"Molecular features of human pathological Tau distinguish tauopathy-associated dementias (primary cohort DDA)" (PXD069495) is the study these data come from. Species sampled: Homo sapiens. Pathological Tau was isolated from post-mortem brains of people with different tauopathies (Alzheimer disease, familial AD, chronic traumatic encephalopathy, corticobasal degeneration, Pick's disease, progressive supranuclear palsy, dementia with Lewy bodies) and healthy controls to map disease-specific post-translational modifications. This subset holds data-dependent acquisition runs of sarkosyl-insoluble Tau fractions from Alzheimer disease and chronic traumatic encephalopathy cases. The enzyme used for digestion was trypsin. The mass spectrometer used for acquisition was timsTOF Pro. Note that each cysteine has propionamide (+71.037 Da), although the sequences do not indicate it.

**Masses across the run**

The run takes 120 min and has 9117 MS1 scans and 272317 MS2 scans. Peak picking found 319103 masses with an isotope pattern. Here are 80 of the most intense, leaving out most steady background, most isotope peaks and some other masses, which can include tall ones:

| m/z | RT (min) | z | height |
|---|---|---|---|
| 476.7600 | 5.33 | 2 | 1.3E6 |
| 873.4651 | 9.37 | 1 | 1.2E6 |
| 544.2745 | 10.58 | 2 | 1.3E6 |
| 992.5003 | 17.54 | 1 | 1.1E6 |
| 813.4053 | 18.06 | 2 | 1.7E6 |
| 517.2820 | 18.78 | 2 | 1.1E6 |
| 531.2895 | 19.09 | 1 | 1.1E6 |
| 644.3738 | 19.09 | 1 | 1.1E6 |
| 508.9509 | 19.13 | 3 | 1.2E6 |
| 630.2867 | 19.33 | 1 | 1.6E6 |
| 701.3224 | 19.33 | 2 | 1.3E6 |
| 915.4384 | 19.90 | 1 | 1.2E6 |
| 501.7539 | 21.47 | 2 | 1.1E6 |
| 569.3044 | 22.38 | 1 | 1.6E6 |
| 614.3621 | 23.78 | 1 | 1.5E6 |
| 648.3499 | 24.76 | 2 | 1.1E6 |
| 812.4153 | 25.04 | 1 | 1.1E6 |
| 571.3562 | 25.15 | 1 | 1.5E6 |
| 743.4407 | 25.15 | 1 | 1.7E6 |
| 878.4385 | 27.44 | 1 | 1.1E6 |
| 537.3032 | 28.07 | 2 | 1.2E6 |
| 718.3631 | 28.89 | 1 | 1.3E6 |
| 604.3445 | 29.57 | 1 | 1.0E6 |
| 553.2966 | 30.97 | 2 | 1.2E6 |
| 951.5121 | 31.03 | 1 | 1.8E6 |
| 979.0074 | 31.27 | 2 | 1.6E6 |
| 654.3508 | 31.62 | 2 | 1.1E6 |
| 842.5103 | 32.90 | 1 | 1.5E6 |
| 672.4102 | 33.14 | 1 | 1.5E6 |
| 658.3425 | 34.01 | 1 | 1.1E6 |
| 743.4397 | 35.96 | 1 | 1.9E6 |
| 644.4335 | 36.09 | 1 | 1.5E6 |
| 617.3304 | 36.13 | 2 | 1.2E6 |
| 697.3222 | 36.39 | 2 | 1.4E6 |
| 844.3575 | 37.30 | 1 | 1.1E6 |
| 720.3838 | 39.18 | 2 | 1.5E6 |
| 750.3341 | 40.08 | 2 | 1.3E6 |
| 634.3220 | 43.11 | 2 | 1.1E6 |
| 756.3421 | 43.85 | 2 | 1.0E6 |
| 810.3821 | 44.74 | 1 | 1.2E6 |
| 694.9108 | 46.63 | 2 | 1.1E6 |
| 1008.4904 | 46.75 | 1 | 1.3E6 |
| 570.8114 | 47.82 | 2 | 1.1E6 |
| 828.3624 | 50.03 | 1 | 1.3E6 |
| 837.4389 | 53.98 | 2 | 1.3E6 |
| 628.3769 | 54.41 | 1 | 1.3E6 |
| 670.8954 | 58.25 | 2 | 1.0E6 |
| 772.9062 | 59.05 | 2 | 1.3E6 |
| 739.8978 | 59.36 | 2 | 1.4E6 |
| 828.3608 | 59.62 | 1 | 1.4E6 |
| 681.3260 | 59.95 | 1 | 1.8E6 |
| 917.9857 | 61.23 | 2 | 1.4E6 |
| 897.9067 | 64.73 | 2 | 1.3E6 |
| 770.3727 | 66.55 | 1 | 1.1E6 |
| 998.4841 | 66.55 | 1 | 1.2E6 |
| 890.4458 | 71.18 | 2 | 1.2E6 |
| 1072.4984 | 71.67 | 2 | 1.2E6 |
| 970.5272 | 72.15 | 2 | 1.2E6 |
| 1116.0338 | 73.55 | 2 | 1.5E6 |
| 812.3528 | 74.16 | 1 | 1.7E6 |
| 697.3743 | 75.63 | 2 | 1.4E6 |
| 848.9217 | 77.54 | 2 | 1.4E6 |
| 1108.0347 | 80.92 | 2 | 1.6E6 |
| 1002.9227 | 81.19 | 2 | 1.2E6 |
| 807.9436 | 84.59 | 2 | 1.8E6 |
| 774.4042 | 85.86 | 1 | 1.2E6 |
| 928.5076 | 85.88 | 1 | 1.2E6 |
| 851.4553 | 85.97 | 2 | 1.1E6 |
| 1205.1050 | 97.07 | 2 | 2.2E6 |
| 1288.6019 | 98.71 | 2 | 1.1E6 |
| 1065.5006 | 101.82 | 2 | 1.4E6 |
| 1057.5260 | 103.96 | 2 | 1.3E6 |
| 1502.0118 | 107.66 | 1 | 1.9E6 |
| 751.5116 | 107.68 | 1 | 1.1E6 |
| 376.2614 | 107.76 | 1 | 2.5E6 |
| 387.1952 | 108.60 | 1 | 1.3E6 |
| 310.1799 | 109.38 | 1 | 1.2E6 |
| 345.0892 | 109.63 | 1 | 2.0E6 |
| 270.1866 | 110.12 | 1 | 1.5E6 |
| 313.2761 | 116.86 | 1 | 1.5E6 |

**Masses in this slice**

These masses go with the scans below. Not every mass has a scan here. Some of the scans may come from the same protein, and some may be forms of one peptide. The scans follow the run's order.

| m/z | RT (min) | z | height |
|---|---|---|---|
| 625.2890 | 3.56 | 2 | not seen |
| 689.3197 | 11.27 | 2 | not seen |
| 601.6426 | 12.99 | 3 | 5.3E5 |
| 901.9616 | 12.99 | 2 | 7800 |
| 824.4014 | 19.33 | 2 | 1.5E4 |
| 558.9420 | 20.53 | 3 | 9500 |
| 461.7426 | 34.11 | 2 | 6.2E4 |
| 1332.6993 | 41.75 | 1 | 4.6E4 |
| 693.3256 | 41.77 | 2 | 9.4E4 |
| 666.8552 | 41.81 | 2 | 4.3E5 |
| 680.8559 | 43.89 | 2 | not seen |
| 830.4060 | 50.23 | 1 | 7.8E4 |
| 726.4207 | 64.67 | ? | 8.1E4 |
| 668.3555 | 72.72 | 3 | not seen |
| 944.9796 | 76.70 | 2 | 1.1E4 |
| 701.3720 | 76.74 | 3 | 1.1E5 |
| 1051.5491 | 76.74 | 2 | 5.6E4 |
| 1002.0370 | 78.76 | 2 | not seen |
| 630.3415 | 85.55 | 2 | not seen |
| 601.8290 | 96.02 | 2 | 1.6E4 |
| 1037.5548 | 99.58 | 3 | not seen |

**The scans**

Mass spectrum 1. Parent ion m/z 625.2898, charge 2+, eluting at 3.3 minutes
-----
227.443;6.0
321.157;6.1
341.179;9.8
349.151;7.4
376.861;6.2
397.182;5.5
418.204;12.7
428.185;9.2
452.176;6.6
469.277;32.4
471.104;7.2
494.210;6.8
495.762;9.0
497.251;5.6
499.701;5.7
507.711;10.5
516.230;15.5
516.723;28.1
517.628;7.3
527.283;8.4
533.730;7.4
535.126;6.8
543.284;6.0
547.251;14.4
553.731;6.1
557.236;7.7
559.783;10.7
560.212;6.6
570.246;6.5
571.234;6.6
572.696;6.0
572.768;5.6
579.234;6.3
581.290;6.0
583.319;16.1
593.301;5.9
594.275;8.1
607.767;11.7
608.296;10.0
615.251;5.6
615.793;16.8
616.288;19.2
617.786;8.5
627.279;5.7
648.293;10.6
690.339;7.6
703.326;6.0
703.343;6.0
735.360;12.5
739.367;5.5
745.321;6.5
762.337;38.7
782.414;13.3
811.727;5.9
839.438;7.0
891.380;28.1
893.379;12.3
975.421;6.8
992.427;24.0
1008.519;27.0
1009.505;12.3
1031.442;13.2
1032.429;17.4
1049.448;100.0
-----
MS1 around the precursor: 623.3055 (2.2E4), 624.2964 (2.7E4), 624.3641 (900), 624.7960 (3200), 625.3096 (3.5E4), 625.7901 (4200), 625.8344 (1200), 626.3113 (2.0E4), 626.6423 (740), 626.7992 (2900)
Putative IDs:
1. SIGTENTEENR - 99%
Peak labels:
341.18 b4-H2O
418.20 y3
547.25 y4
572.77 y10-H2O++
648.29 y5
703.33 b7
762.34 y6
891.38 y7
992.43 y8
1031.44 y9-H2O
1032.43 y9-NH3
1049.45 y9

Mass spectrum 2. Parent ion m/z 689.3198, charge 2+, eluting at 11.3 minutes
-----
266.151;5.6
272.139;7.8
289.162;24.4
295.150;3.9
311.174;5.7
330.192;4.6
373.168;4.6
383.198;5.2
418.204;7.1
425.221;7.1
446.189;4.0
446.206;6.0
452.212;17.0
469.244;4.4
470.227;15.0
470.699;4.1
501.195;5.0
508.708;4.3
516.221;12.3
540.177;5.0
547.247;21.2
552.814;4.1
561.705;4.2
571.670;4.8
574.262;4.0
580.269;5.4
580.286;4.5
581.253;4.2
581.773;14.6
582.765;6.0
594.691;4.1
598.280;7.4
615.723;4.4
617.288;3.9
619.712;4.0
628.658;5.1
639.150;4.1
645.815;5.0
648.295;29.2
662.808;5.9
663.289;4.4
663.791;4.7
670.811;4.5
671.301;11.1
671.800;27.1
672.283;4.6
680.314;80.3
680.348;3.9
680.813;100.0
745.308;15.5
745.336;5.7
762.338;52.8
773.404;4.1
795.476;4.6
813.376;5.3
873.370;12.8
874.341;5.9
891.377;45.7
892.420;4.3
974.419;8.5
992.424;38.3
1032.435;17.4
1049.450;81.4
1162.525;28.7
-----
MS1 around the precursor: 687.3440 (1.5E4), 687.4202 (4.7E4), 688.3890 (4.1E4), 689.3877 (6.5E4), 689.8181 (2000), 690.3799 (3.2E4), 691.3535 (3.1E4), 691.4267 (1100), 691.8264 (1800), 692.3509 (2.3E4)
Compared with scan 1, the neutral mass is about 128.06 Da heavier. Shared peaks include that scan's y3, y4, y5, y6, y7, y8 and y9.
Putative IDs:
1. QSIGTENTEENR - 99%
Peak labels:
289.16 y2
311.17 b3-H2O
418.20 y3
446.19 y7++
469.24 b5-H2O
470.23 b5-NH3
516.22 y9-H2O++
547.25 y4
581.77 y10++
598.28 b6-H2O
648.30 y5
680.31 parent-H2O++
680.81 parent-H2O++ 13C
745.31 y6-NH3
762.34 y6
813.38 b8-H2O
873.37 y7-H2O
891.38 y7
974.42 y8-H2O
992.42 y8
1049.45 y9
1162.53 y10

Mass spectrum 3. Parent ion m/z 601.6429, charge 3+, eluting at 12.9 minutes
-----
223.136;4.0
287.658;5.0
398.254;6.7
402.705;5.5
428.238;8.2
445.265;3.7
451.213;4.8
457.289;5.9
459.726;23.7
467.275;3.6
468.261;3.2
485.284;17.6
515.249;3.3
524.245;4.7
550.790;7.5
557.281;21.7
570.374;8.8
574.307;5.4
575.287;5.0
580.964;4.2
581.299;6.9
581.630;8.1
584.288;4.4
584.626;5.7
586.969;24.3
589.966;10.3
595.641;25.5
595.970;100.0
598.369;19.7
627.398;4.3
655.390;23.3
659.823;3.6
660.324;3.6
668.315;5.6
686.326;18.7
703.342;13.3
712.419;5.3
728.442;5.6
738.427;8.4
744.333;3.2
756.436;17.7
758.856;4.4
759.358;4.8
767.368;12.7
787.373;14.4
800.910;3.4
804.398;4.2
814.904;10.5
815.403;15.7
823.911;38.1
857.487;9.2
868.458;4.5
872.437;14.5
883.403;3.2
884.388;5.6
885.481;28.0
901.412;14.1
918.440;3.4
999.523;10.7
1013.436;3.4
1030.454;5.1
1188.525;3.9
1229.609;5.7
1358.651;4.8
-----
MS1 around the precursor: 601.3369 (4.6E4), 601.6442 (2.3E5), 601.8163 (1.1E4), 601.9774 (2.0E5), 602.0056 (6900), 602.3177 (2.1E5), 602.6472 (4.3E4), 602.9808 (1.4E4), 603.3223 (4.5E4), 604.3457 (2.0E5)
Putative IDs:
1. RLQSIGTENTEENRR - 99%
Peak labels:
223.14 y3++
287.66 y4++
398.25 b3
402.71 y6++
428.24 y3-NH3
445.27 y3
451.21 y7-NH3++
457.29 a4
459.73 y7++
467.28 b4-H2O
468.26 b4-NH3
485.28 b4
524.25 y8++
550.79 b10++
557.28 y4-NH3
570.37 a5
574.31 y4
595.64 parent-H2O+++
595.97 parent-NH3+++
598.37 b5
627.40 a6
655.39 b6
659.82 y11++
660.32 y11++ 13C
686.33 y5-NH3
728.44 a7
738.43 b7-H2O
756.44 b7
758.86 y13-NH3++
759.36 y13-NH3++ 13C
767.37 y13++
787.37 y6-NH3
804.40 y6
814.90 b14++
815.40 y14-NH3++
823.91 y14++
857.49 a8
868.46 b8-NH3
885.48 b8
901.41 y7-NH3
918.44 y7
999.52 b9
1030.45 y8-NH3
1188.53 y10-NH3
1229.61 b11
1358.65 b12

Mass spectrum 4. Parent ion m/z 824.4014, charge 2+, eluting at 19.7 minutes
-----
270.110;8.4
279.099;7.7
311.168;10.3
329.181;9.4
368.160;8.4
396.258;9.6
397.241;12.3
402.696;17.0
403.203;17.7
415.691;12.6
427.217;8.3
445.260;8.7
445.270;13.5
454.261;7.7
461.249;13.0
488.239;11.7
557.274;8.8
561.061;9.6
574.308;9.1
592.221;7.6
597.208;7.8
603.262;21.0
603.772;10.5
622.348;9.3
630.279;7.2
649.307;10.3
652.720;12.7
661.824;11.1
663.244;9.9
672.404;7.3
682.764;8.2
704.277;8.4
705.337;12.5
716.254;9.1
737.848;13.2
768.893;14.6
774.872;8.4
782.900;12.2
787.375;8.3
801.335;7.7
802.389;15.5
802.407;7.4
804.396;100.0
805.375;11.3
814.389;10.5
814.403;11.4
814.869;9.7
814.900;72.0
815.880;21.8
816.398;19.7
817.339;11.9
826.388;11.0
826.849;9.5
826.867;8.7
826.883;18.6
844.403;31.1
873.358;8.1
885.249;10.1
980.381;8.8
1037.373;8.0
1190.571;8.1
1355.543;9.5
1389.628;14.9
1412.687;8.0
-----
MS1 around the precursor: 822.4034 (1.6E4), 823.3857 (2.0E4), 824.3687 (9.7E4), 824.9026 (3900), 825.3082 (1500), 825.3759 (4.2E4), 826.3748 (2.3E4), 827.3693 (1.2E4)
Relative to scan 3, the neutral mass is about 155.12 Da lighter. Shared peaks include scan 3's y3, y4 and y6. Moved by the same mass: that scan's b9 to 844.40 (b8 here).
Putative IDs:
1. LQSIGTEN[Deamidated]TEENRR - 85%
2. anything else - 15%
Peak labels:
311.17 b3-H2O
329.18 b3
445.26 y3
557.27 y4-NH3
574.31 y4
603.77 y10++
787.38 y6-NH3
804.40 y6
815.88 parent-NH3++
826.39 b8-H2O
844.40 b8
1389.63 y12-NH3

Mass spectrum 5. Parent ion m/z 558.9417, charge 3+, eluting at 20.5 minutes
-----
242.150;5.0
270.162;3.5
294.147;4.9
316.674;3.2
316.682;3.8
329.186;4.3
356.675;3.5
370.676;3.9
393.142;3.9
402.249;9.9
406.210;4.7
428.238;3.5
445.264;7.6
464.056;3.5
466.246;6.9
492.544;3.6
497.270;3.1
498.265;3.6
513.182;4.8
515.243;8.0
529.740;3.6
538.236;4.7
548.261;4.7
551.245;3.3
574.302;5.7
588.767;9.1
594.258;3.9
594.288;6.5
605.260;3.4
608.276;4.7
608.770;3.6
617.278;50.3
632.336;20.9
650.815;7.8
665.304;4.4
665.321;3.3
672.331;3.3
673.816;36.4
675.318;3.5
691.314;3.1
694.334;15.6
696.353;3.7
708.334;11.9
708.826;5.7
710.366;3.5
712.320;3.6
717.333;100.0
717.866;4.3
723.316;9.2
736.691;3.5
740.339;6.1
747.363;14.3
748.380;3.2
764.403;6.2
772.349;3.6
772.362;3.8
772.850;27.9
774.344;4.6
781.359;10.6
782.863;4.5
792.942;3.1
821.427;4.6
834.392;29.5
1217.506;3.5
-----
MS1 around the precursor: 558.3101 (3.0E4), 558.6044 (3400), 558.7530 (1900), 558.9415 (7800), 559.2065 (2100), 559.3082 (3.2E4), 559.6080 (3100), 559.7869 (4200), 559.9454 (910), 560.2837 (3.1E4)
Against scan 4, the neutral mass is about 27.02 Da heavier. Shared peaks include that scan's b3, y3 and y4. Shifted by that mass, divided by the ion's charge: scan 4's y10++ to 617.28.
Putative IDs:
1. LQSIGTENT[Formyl]EENRR - 70%
2. LQSIGT[Formyl]ENTEENRR - 15%
3. anything else - 15%
Peak labels under the best match:
242.15 b2
329.19 b3
428.24 y3-NH3
445.26 y3
538.24 y8++
574.30 y4
588.77 y9++
608.28 y10-H2O++
608.77 y10-NH3++
617.28 y10++
665.30 y11-NH3++
673.82 y11++
708.33 y12-H2O++
708.83 y12-NH3++
717.33 y12++
772.36 y13-H2O++
772.85 y13-NH3++
781.36 y13++

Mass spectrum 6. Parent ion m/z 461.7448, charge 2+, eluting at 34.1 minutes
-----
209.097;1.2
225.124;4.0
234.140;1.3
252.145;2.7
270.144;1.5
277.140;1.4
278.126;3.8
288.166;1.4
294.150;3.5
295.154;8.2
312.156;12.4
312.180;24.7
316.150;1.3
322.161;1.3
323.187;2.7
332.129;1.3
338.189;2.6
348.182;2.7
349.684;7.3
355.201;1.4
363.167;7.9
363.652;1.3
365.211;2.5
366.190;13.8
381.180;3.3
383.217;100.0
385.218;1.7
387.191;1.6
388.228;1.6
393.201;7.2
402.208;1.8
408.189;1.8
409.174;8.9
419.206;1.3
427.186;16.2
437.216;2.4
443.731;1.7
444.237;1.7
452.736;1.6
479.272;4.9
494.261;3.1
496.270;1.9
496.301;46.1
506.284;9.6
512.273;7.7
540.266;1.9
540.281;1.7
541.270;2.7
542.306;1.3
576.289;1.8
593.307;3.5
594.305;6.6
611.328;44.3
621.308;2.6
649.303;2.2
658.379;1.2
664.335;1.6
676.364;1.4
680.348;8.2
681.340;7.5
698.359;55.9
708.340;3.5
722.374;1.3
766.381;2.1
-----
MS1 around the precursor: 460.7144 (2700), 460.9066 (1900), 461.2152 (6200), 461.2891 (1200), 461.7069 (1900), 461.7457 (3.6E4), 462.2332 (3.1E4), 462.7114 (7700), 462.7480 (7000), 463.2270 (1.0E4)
Putative IDs:
1. [Glu->pyro-Glu]-ELSDIAHR - 75%
2. anything else - 25%
Peak labels:
225.12 b2
294.15 b3-H2O
295.15 y2-NH3
312.16 b3
312.18 y2
316.15 internal LSD
349.68 y6++
366.19 y3-NH3
383.22 y3
387.19 internal SDIA
409.17 b4-H2O
427.19 b4
437.22 internal DIAH
452.74 parent-H2O++
479.27 y4-NH3
496.30 y4
512.27 a5
540.27 b5
594.31 y5-NH3
611.33 y5
680.35 y6-H2O
681.34 y6-NH3
698.36 y6

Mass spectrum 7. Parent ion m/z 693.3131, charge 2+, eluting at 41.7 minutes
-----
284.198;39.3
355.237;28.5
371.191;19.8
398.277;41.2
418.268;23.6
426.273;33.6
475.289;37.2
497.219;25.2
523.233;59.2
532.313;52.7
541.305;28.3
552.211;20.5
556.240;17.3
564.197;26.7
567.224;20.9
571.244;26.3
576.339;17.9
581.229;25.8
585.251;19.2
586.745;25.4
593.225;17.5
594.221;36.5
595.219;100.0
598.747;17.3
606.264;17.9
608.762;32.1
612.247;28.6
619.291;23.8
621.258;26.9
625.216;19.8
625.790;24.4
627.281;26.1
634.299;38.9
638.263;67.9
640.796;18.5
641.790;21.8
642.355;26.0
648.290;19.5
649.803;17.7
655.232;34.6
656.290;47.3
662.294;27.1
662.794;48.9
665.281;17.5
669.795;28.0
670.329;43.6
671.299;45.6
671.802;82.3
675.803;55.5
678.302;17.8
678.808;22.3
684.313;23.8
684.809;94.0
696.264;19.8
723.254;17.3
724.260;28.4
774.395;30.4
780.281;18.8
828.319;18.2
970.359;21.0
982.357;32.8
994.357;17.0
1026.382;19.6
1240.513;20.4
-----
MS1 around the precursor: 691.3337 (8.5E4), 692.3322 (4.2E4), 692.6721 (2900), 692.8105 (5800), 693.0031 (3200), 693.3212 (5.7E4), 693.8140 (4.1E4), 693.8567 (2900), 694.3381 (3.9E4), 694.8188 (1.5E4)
Putative IDs:
1. GILAADESTGSIAK with an iron(III) ion in place of three protons (+52.911 Da) (unlocalised) - 90%
Peak labels:
284.20 b3
355.24 b4
398.28 a5
418.27 y4
426.27 b5
475.29 y5
576.34 y6
594.22 b6
656.29 y13-NH3++
684.31 parent-H2O++
684.81 parent-NH3++
723.25 b7
774.40 y8-H2O

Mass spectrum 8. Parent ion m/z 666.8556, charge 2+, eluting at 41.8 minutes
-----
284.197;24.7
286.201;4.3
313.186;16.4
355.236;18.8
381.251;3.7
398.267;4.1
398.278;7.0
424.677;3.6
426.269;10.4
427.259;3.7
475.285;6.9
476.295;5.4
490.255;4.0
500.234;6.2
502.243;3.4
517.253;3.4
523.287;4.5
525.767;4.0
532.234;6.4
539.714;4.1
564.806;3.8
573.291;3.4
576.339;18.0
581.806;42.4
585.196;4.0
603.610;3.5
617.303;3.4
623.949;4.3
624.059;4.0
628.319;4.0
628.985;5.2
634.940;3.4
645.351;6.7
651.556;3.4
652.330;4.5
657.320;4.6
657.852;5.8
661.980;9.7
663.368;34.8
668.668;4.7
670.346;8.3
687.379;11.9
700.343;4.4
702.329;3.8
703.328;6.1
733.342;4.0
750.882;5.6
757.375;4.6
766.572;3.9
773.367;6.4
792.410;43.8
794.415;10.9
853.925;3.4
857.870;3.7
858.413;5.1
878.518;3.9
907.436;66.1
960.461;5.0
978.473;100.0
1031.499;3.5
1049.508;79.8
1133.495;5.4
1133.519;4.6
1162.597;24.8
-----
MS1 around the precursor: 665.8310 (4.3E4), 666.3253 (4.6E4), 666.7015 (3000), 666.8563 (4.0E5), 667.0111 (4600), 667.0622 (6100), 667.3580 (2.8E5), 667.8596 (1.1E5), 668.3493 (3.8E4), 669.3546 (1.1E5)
Relative to scan 7, the neutral mass is about 52.91 Da lighter. Recurring here: scan 7's b3, b4, b5, y5 and y6. Moved by the same mass: that scan's b7 to 670.35.
Putative IDs:
1. GILAADESTGSIAK - 99%
Peak labels:
284.20 b3
355.24 b4
398.28 a5
426.27 b5
475.29 y5
523.29 b6-H2O
573.29 y12-NH3++
576.34 y6
581.81 y12++
645.35 y7-H2O
652.33 b7-H2O
657.85 parent-H2O++
663.37 y7
670.35 b7
757.38 b8
792.41 y8
858.41 b9
907.44 y9
960.46 y10-H2O
978.47 y10
1031.50 y11-H2O
1049.51 y11
1162.60 y12

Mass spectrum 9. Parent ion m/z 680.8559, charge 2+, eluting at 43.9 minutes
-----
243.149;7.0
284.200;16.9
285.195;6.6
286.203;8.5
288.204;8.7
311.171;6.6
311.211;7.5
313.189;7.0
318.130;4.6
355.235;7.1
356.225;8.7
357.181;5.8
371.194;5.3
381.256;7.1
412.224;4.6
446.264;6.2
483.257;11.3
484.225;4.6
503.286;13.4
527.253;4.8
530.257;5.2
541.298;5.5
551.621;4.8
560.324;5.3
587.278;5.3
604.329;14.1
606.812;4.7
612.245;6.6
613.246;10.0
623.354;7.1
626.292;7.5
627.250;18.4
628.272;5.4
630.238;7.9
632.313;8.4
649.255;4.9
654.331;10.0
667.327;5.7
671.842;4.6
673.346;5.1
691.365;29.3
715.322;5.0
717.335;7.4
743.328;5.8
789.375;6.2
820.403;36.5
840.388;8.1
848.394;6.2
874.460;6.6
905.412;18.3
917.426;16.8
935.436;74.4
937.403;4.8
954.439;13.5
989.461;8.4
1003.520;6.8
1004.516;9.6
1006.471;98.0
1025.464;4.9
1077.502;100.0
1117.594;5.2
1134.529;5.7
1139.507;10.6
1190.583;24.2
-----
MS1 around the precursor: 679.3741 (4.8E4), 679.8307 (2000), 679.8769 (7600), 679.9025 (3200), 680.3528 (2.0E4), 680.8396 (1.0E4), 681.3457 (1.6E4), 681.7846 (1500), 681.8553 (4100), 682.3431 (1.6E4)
Compared with scan 8, the neutral mass is about 28.00 Da heavier. Recurring here: that scan's b3 and b4. Shifted by that mass: that scan's y5 to 503.29, y6 to 604.33, y7 to 691.37, y8 to 820.40, y9 to 935.44.
Putative IDs:
1. GILAADESTGS[Formyl]IAK - 85%
2. anything else - 15%
Peak labels:
284.20 b3
318.13 internal EST
355.24 b4
371.19 internal LAAD
446.26 y4
503.29 y5
530.26 y11-H2O++
541.30 b6
587.28 y12-NH3++
604.33 y6
671.84 parent-H2O++
673.35 y7-H2O
691.37 y7
820.40 y8
917.43 y9-H2O
935.44 y9
989.46 y10-NH3
1006.47 y10
1077.50 y11
1190.58 y12

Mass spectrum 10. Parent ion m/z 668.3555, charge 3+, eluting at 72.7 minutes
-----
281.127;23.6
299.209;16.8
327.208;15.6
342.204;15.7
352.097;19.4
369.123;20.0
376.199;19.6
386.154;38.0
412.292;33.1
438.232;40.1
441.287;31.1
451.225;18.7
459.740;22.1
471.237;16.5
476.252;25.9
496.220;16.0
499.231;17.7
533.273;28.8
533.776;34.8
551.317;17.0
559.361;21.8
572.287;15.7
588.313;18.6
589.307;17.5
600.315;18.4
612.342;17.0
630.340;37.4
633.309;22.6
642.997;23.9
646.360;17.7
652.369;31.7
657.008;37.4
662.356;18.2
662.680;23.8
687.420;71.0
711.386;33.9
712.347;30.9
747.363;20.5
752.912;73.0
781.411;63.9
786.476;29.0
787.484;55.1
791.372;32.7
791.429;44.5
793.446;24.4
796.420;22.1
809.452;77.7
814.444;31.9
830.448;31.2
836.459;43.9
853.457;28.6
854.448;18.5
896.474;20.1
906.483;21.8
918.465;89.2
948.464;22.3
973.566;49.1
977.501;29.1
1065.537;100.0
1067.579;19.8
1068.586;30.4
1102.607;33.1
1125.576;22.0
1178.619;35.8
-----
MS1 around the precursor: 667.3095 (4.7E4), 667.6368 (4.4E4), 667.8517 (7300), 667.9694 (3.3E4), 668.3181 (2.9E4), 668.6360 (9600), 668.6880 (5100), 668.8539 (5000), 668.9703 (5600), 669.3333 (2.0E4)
Putative IDs:
1. NPCIGGVILFHETLYQK - 99%
Peak labels:
369.12 b3-NH3
386.15 b3
438.23 y3
451.23 y7-NH3++
459.74 y7++
471.24 a4
499.23 b4
533.27 y8++
533.78 y8++ 13C
551.32 y4
630.34 y16+++
646.36 y10++
652.37 y5
662.36 parent-H2O+++
662.68 parent-NH3+++
712.35 b7
752.91 y13++
781.41 y6
809.45 y14++
896.47 y15++
918.47 y7
1065.54 y8
1067.58 b10-H2O
1178.62 y9

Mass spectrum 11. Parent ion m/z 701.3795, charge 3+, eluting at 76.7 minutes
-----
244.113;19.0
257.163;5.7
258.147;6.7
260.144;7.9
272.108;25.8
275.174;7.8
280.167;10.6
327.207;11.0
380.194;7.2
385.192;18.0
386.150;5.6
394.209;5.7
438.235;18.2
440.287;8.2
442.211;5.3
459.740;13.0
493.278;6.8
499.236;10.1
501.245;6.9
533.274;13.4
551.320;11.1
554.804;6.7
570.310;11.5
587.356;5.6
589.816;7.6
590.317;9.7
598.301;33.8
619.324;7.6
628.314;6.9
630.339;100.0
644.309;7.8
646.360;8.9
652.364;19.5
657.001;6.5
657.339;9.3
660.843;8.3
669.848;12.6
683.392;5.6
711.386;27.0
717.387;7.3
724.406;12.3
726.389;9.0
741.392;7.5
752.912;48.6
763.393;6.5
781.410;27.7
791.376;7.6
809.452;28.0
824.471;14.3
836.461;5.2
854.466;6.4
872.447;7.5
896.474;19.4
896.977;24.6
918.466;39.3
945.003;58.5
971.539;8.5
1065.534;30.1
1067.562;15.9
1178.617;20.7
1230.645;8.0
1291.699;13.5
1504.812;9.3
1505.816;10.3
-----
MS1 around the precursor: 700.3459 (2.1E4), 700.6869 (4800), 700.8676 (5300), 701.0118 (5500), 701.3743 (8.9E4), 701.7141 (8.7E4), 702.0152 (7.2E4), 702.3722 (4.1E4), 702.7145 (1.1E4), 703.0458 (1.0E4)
Relative to scan 10, this peptide measures about 99.07 Da heavier. Shared peaks include scan 10's y8, y8++, y9, y10++, y13++, y14++, y15++ and y16+++. Shifted by that mass: that scan's b4 to 598.30 (b5 here).
Putative IDs:
1. VNPCIGGVILFHETLYQK - 99%
Peak labels:
244.11 internal PC-CO
257.16 y2-H2O
258.15 y2-NH3
272.11 internal PC
275.17 y2
385.19 internal PCI
386.15 internal NPC
438.24 y3
442.21 internal PCIG
459.74 y7++
499.24 internal NPCI
533.27 y8++
551.32 y4
570.31 a5
589.82 y9++
590.32 y9++ 13C
598.30 b5
630.34 y16+++
646.36 y10++
652.36 y5
724.41 y12++
752.91 y13++
763.39 y6-H2O
781.41 y6
809.45 y14++
896.47 y15++
896.98 y15++ 13C
918.47 y7
945.00 y16++
1065.53 y8
1178.62 y9
1291.70 y10
1504.81 y13
1505.82 y13 13C

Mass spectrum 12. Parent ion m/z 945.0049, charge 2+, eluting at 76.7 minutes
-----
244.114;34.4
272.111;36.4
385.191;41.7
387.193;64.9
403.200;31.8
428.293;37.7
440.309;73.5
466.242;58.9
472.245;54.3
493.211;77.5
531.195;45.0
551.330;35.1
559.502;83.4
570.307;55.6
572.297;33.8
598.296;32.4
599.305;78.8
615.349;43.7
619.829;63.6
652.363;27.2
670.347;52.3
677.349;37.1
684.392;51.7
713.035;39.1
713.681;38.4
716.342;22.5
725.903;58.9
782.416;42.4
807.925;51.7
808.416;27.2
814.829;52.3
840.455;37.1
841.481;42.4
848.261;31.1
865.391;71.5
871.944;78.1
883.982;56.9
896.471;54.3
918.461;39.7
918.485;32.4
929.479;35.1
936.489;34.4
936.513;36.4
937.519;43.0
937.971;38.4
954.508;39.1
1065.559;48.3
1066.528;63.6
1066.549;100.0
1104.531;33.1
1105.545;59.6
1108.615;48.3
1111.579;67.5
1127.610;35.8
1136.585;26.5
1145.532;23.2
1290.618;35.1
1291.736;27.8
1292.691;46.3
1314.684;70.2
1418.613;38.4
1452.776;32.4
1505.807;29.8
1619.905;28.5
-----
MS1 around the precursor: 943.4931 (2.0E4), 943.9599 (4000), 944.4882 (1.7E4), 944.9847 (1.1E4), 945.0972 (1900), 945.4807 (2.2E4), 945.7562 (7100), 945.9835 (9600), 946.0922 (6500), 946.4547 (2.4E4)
Relative to scan 10, this peptide measures about 114.05 Da lighter. Recurring here: scan 10's y4, y5, y7 and y15++. Shifted by that mass: scan 10's b3 to 272.11 (b2 here), b4 to 385.19 (b3 here), b7 to 598.30 (b6 here).
Putative IDs:
1. PCIGGVILFHETLYQK - 99%
Peak labels:
244.11 a2
272.11 b2
385.19 b3
551.33 y4
570.31 a6
598.30 b6
652.36 y5
807.93 b14++
871.94 b15++
896.47 y15++
918.46 y7
936.49 parent-NH3++
1108.62 b10

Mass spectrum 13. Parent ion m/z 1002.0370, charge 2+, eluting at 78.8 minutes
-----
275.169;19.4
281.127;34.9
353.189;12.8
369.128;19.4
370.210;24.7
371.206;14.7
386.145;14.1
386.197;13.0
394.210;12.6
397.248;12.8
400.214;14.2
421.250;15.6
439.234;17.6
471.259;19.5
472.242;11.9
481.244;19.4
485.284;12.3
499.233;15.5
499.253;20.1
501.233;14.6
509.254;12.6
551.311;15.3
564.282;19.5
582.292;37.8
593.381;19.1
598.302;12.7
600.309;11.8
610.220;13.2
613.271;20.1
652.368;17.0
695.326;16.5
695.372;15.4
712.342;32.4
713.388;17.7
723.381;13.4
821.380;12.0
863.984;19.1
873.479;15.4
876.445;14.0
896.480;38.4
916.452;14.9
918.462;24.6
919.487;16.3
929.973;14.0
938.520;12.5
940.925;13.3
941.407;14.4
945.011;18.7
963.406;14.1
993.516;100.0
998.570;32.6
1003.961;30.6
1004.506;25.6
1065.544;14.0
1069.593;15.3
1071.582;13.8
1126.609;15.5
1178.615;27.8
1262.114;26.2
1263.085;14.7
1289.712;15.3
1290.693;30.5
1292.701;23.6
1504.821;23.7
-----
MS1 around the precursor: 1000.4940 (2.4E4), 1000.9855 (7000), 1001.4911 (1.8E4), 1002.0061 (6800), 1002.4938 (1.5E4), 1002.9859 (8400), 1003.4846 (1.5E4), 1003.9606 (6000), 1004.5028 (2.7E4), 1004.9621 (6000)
Same neutral mass as scan 10, in a different charge state, but 6 min later. Shared peaks include scan 10's b4, b7, y4, y5, y7, y8, y9 and y15++.
Putative IDs:
1. NPCIGGVILFHETLYQK - 99%
Peak labels:
275.17 y2
369.13 b3-NH3
386.15 b3
499.23 b4
551.31 y4
598.30 internal PCIGGV
613.27 b6
652.37 y5
695.33 b7-NH3
712.34 b7
896.48 y15++
918.46 y7
938.52 b9
945.01 y16++
993.52 parent-NH3++
1065.54 y8
1178.62 y9
1504.82 y13

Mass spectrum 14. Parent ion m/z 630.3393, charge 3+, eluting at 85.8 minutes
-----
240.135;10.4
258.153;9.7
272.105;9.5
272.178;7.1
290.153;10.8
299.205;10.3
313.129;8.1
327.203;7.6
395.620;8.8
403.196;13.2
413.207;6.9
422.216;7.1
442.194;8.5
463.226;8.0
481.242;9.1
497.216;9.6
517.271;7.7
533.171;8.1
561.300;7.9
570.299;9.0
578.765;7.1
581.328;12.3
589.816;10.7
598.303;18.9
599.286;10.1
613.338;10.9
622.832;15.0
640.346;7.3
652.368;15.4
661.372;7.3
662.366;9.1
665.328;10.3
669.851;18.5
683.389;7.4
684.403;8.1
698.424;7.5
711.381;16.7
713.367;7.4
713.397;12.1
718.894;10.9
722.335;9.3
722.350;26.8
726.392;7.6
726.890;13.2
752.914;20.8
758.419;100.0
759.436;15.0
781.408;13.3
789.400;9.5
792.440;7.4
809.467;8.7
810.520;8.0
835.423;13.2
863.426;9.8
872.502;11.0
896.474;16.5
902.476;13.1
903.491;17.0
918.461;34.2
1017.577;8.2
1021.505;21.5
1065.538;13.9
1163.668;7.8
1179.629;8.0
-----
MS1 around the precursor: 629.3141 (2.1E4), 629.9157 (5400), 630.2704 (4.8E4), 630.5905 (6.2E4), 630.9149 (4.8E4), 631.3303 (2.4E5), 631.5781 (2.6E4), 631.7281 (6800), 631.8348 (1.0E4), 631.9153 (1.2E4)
The same neutral mass as scan 12, at another charge, but 9 min later. Recurring here: scan 12's b2, b6, y5, y7 and y15++.
Putative IDs:
1. PCIGGVILFHETLYQK - 99%
Peak labels:
272.11 b2
327.20 internal IGGV
481.24 internal HETL
589.82 y9++
598.30 b6
652.37 y5
669.85 b12++
683.39 a7
711.38 b7
726.39 b13++
726.89 b13++ 13C
752.91 y13++
781.41 y6
809.47 y14++
863.43 b15-NH3++
896.47 y15++
918.46 y7
1065.54 y8

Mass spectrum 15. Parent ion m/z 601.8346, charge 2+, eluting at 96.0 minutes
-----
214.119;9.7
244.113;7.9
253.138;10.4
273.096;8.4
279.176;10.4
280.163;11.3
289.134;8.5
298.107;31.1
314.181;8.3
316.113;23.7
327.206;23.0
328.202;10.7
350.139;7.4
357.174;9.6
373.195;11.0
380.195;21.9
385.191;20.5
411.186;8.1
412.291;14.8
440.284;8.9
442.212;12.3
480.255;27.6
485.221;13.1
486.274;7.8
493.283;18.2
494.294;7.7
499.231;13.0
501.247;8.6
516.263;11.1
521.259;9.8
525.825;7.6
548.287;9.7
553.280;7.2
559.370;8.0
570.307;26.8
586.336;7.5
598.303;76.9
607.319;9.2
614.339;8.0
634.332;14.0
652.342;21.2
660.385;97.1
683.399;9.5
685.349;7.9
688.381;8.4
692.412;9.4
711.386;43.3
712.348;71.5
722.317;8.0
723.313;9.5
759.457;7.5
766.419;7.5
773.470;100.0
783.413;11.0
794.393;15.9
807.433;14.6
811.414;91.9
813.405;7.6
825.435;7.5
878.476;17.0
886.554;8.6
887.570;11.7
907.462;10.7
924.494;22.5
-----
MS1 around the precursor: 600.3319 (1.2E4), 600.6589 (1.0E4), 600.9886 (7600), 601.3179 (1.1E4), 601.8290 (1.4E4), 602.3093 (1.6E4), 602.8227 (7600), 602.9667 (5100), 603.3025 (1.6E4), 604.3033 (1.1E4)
Putative IDs:
1. VNPCIGGVILF - 99%
Peak labels:
214.12 b2
279.18 y2
327.21 internal IGGV
385.19 internal PCI
442.21 internal PCIG
485.22 b4
499.23 internal NPCI
570.31 a5
598.30 b5
712.35 b7
794.39 b8-NH3
811.41 b8
907.46 b9-NH3
924.49 b9

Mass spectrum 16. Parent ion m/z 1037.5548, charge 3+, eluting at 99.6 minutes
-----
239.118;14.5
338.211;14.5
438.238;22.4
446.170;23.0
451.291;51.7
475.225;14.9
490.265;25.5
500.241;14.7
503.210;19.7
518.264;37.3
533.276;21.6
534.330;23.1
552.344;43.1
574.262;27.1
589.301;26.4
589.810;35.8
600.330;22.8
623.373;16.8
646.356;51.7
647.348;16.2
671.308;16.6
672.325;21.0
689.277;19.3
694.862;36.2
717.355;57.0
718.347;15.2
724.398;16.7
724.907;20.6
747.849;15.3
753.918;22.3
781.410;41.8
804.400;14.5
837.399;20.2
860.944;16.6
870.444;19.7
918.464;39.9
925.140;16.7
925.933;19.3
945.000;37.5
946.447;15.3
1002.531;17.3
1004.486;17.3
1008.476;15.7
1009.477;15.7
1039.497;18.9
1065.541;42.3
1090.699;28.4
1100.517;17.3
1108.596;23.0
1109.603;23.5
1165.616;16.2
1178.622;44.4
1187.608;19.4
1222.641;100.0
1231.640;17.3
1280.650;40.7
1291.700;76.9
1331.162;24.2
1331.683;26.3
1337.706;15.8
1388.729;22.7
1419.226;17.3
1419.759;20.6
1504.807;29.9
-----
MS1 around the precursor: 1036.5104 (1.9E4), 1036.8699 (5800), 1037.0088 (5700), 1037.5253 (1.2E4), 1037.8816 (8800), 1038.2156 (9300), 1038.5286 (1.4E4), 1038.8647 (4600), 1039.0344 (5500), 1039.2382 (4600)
Compared with scan 11, this peptide measures about 1008.53 Da heavier. Shared peaks include scan 11's y8++, y9, y9++, y10, y10++, y12++, y13 and y16++.
Putative IDs:
1. [Gln->pyro-Glu]-QLLLTADDRVNPCIGGVILFHETLYQK - 99%
Peak labels:
338.21 b3
438.24 y3
451.29 b4
533.28 y8++
534.33 b5-H2O
552.34 b5
589.81 y9++
623.37 b6
646.36 y10++
724.40 y12++
781.41 y6
860.94 b16++
918.46 y7
945.00 y16++
1065.54 y8
1108.60 b10
1109.60 b10 13C
1165.62 b21++
1178.62 y9
1222.64 b11
1280.65 b23++
1291.70 y10
1504.81 y13

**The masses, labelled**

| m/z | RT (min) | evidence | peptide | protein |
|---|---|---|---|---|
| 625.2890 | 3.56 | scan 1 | SIGTENTEENR | ALDOA |
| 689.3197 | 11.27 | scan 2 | QSIGTENTEENR | ALDOA |
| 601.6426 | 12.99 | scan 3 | RLQSIGTENTEENRR | ALDOA |
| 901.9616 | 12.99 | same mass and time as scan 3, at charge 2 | RLQSIGTENTEENRR | ALDOA |
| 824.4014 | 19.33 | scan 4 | LQSIGTEN[Deamidated]TEENRR | ALDOA |
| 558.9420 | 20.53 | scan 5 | LQSIGTENT[Formyl]EENRR (site uncertain) | ALDOA |
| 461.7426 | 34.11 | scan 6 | [Glu->pyro-Glu]-ELSDIAHR (uncertain) | ALDOA, if the peptide is right |
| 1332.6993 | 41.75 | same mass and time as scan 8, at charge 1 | GILAADESTGSIAK | ALDOA |
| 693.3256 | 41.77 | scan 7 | GILAADESTGSIAK with an iron(III) ion in place of three protons (+52.911 Da) (unlocalised) | ALDOA |
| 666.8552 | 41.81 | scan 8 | GILAADESTGSIAK | ALDOA |
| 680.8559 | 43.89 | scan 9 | GILAADESTGS[Formyl]IAK | ALDOA |
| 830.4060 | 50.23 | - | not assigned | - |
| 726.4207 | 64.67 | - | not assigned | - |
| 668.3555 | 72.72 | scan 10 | NPCIGGVILFHETLYQK | ALDOA |
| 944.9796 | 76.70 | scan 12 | PCIGGVILFHETLYQK | ALDOA |
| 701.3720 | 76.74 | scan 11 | VNPCIGGVILFHETLYQK | ALDOA |
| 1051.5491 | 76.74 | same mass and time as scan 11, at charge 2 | VNPCIGGVILFHETLYQK | ALDOA |
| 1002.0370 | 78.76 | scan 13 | NPCIGGVILFHETLYQK | ALDOA |
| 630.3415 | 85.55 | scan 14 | PCIGGVILFHETLYQK | ALDOA |
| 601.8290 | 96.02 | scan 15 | VNPCIGGVILF | ALDOA |
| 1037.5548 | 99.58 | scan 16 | [Gln->pyro-Glu]-QLLLTADDRVNPCIGGVILFHETLYQK | ALDOA |

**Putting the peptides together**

- Scans 1, 2, 3, 4, 5, 7, 8, 9, 10, 11, 12, 13, 14, 15 and 16: 10 peptides of Fructose-bisphosphate aldolase A (ALDOA, P04075). These scans cover residues 29-57 and 61-87 of its 364 residues. Scan 6 may belong here too.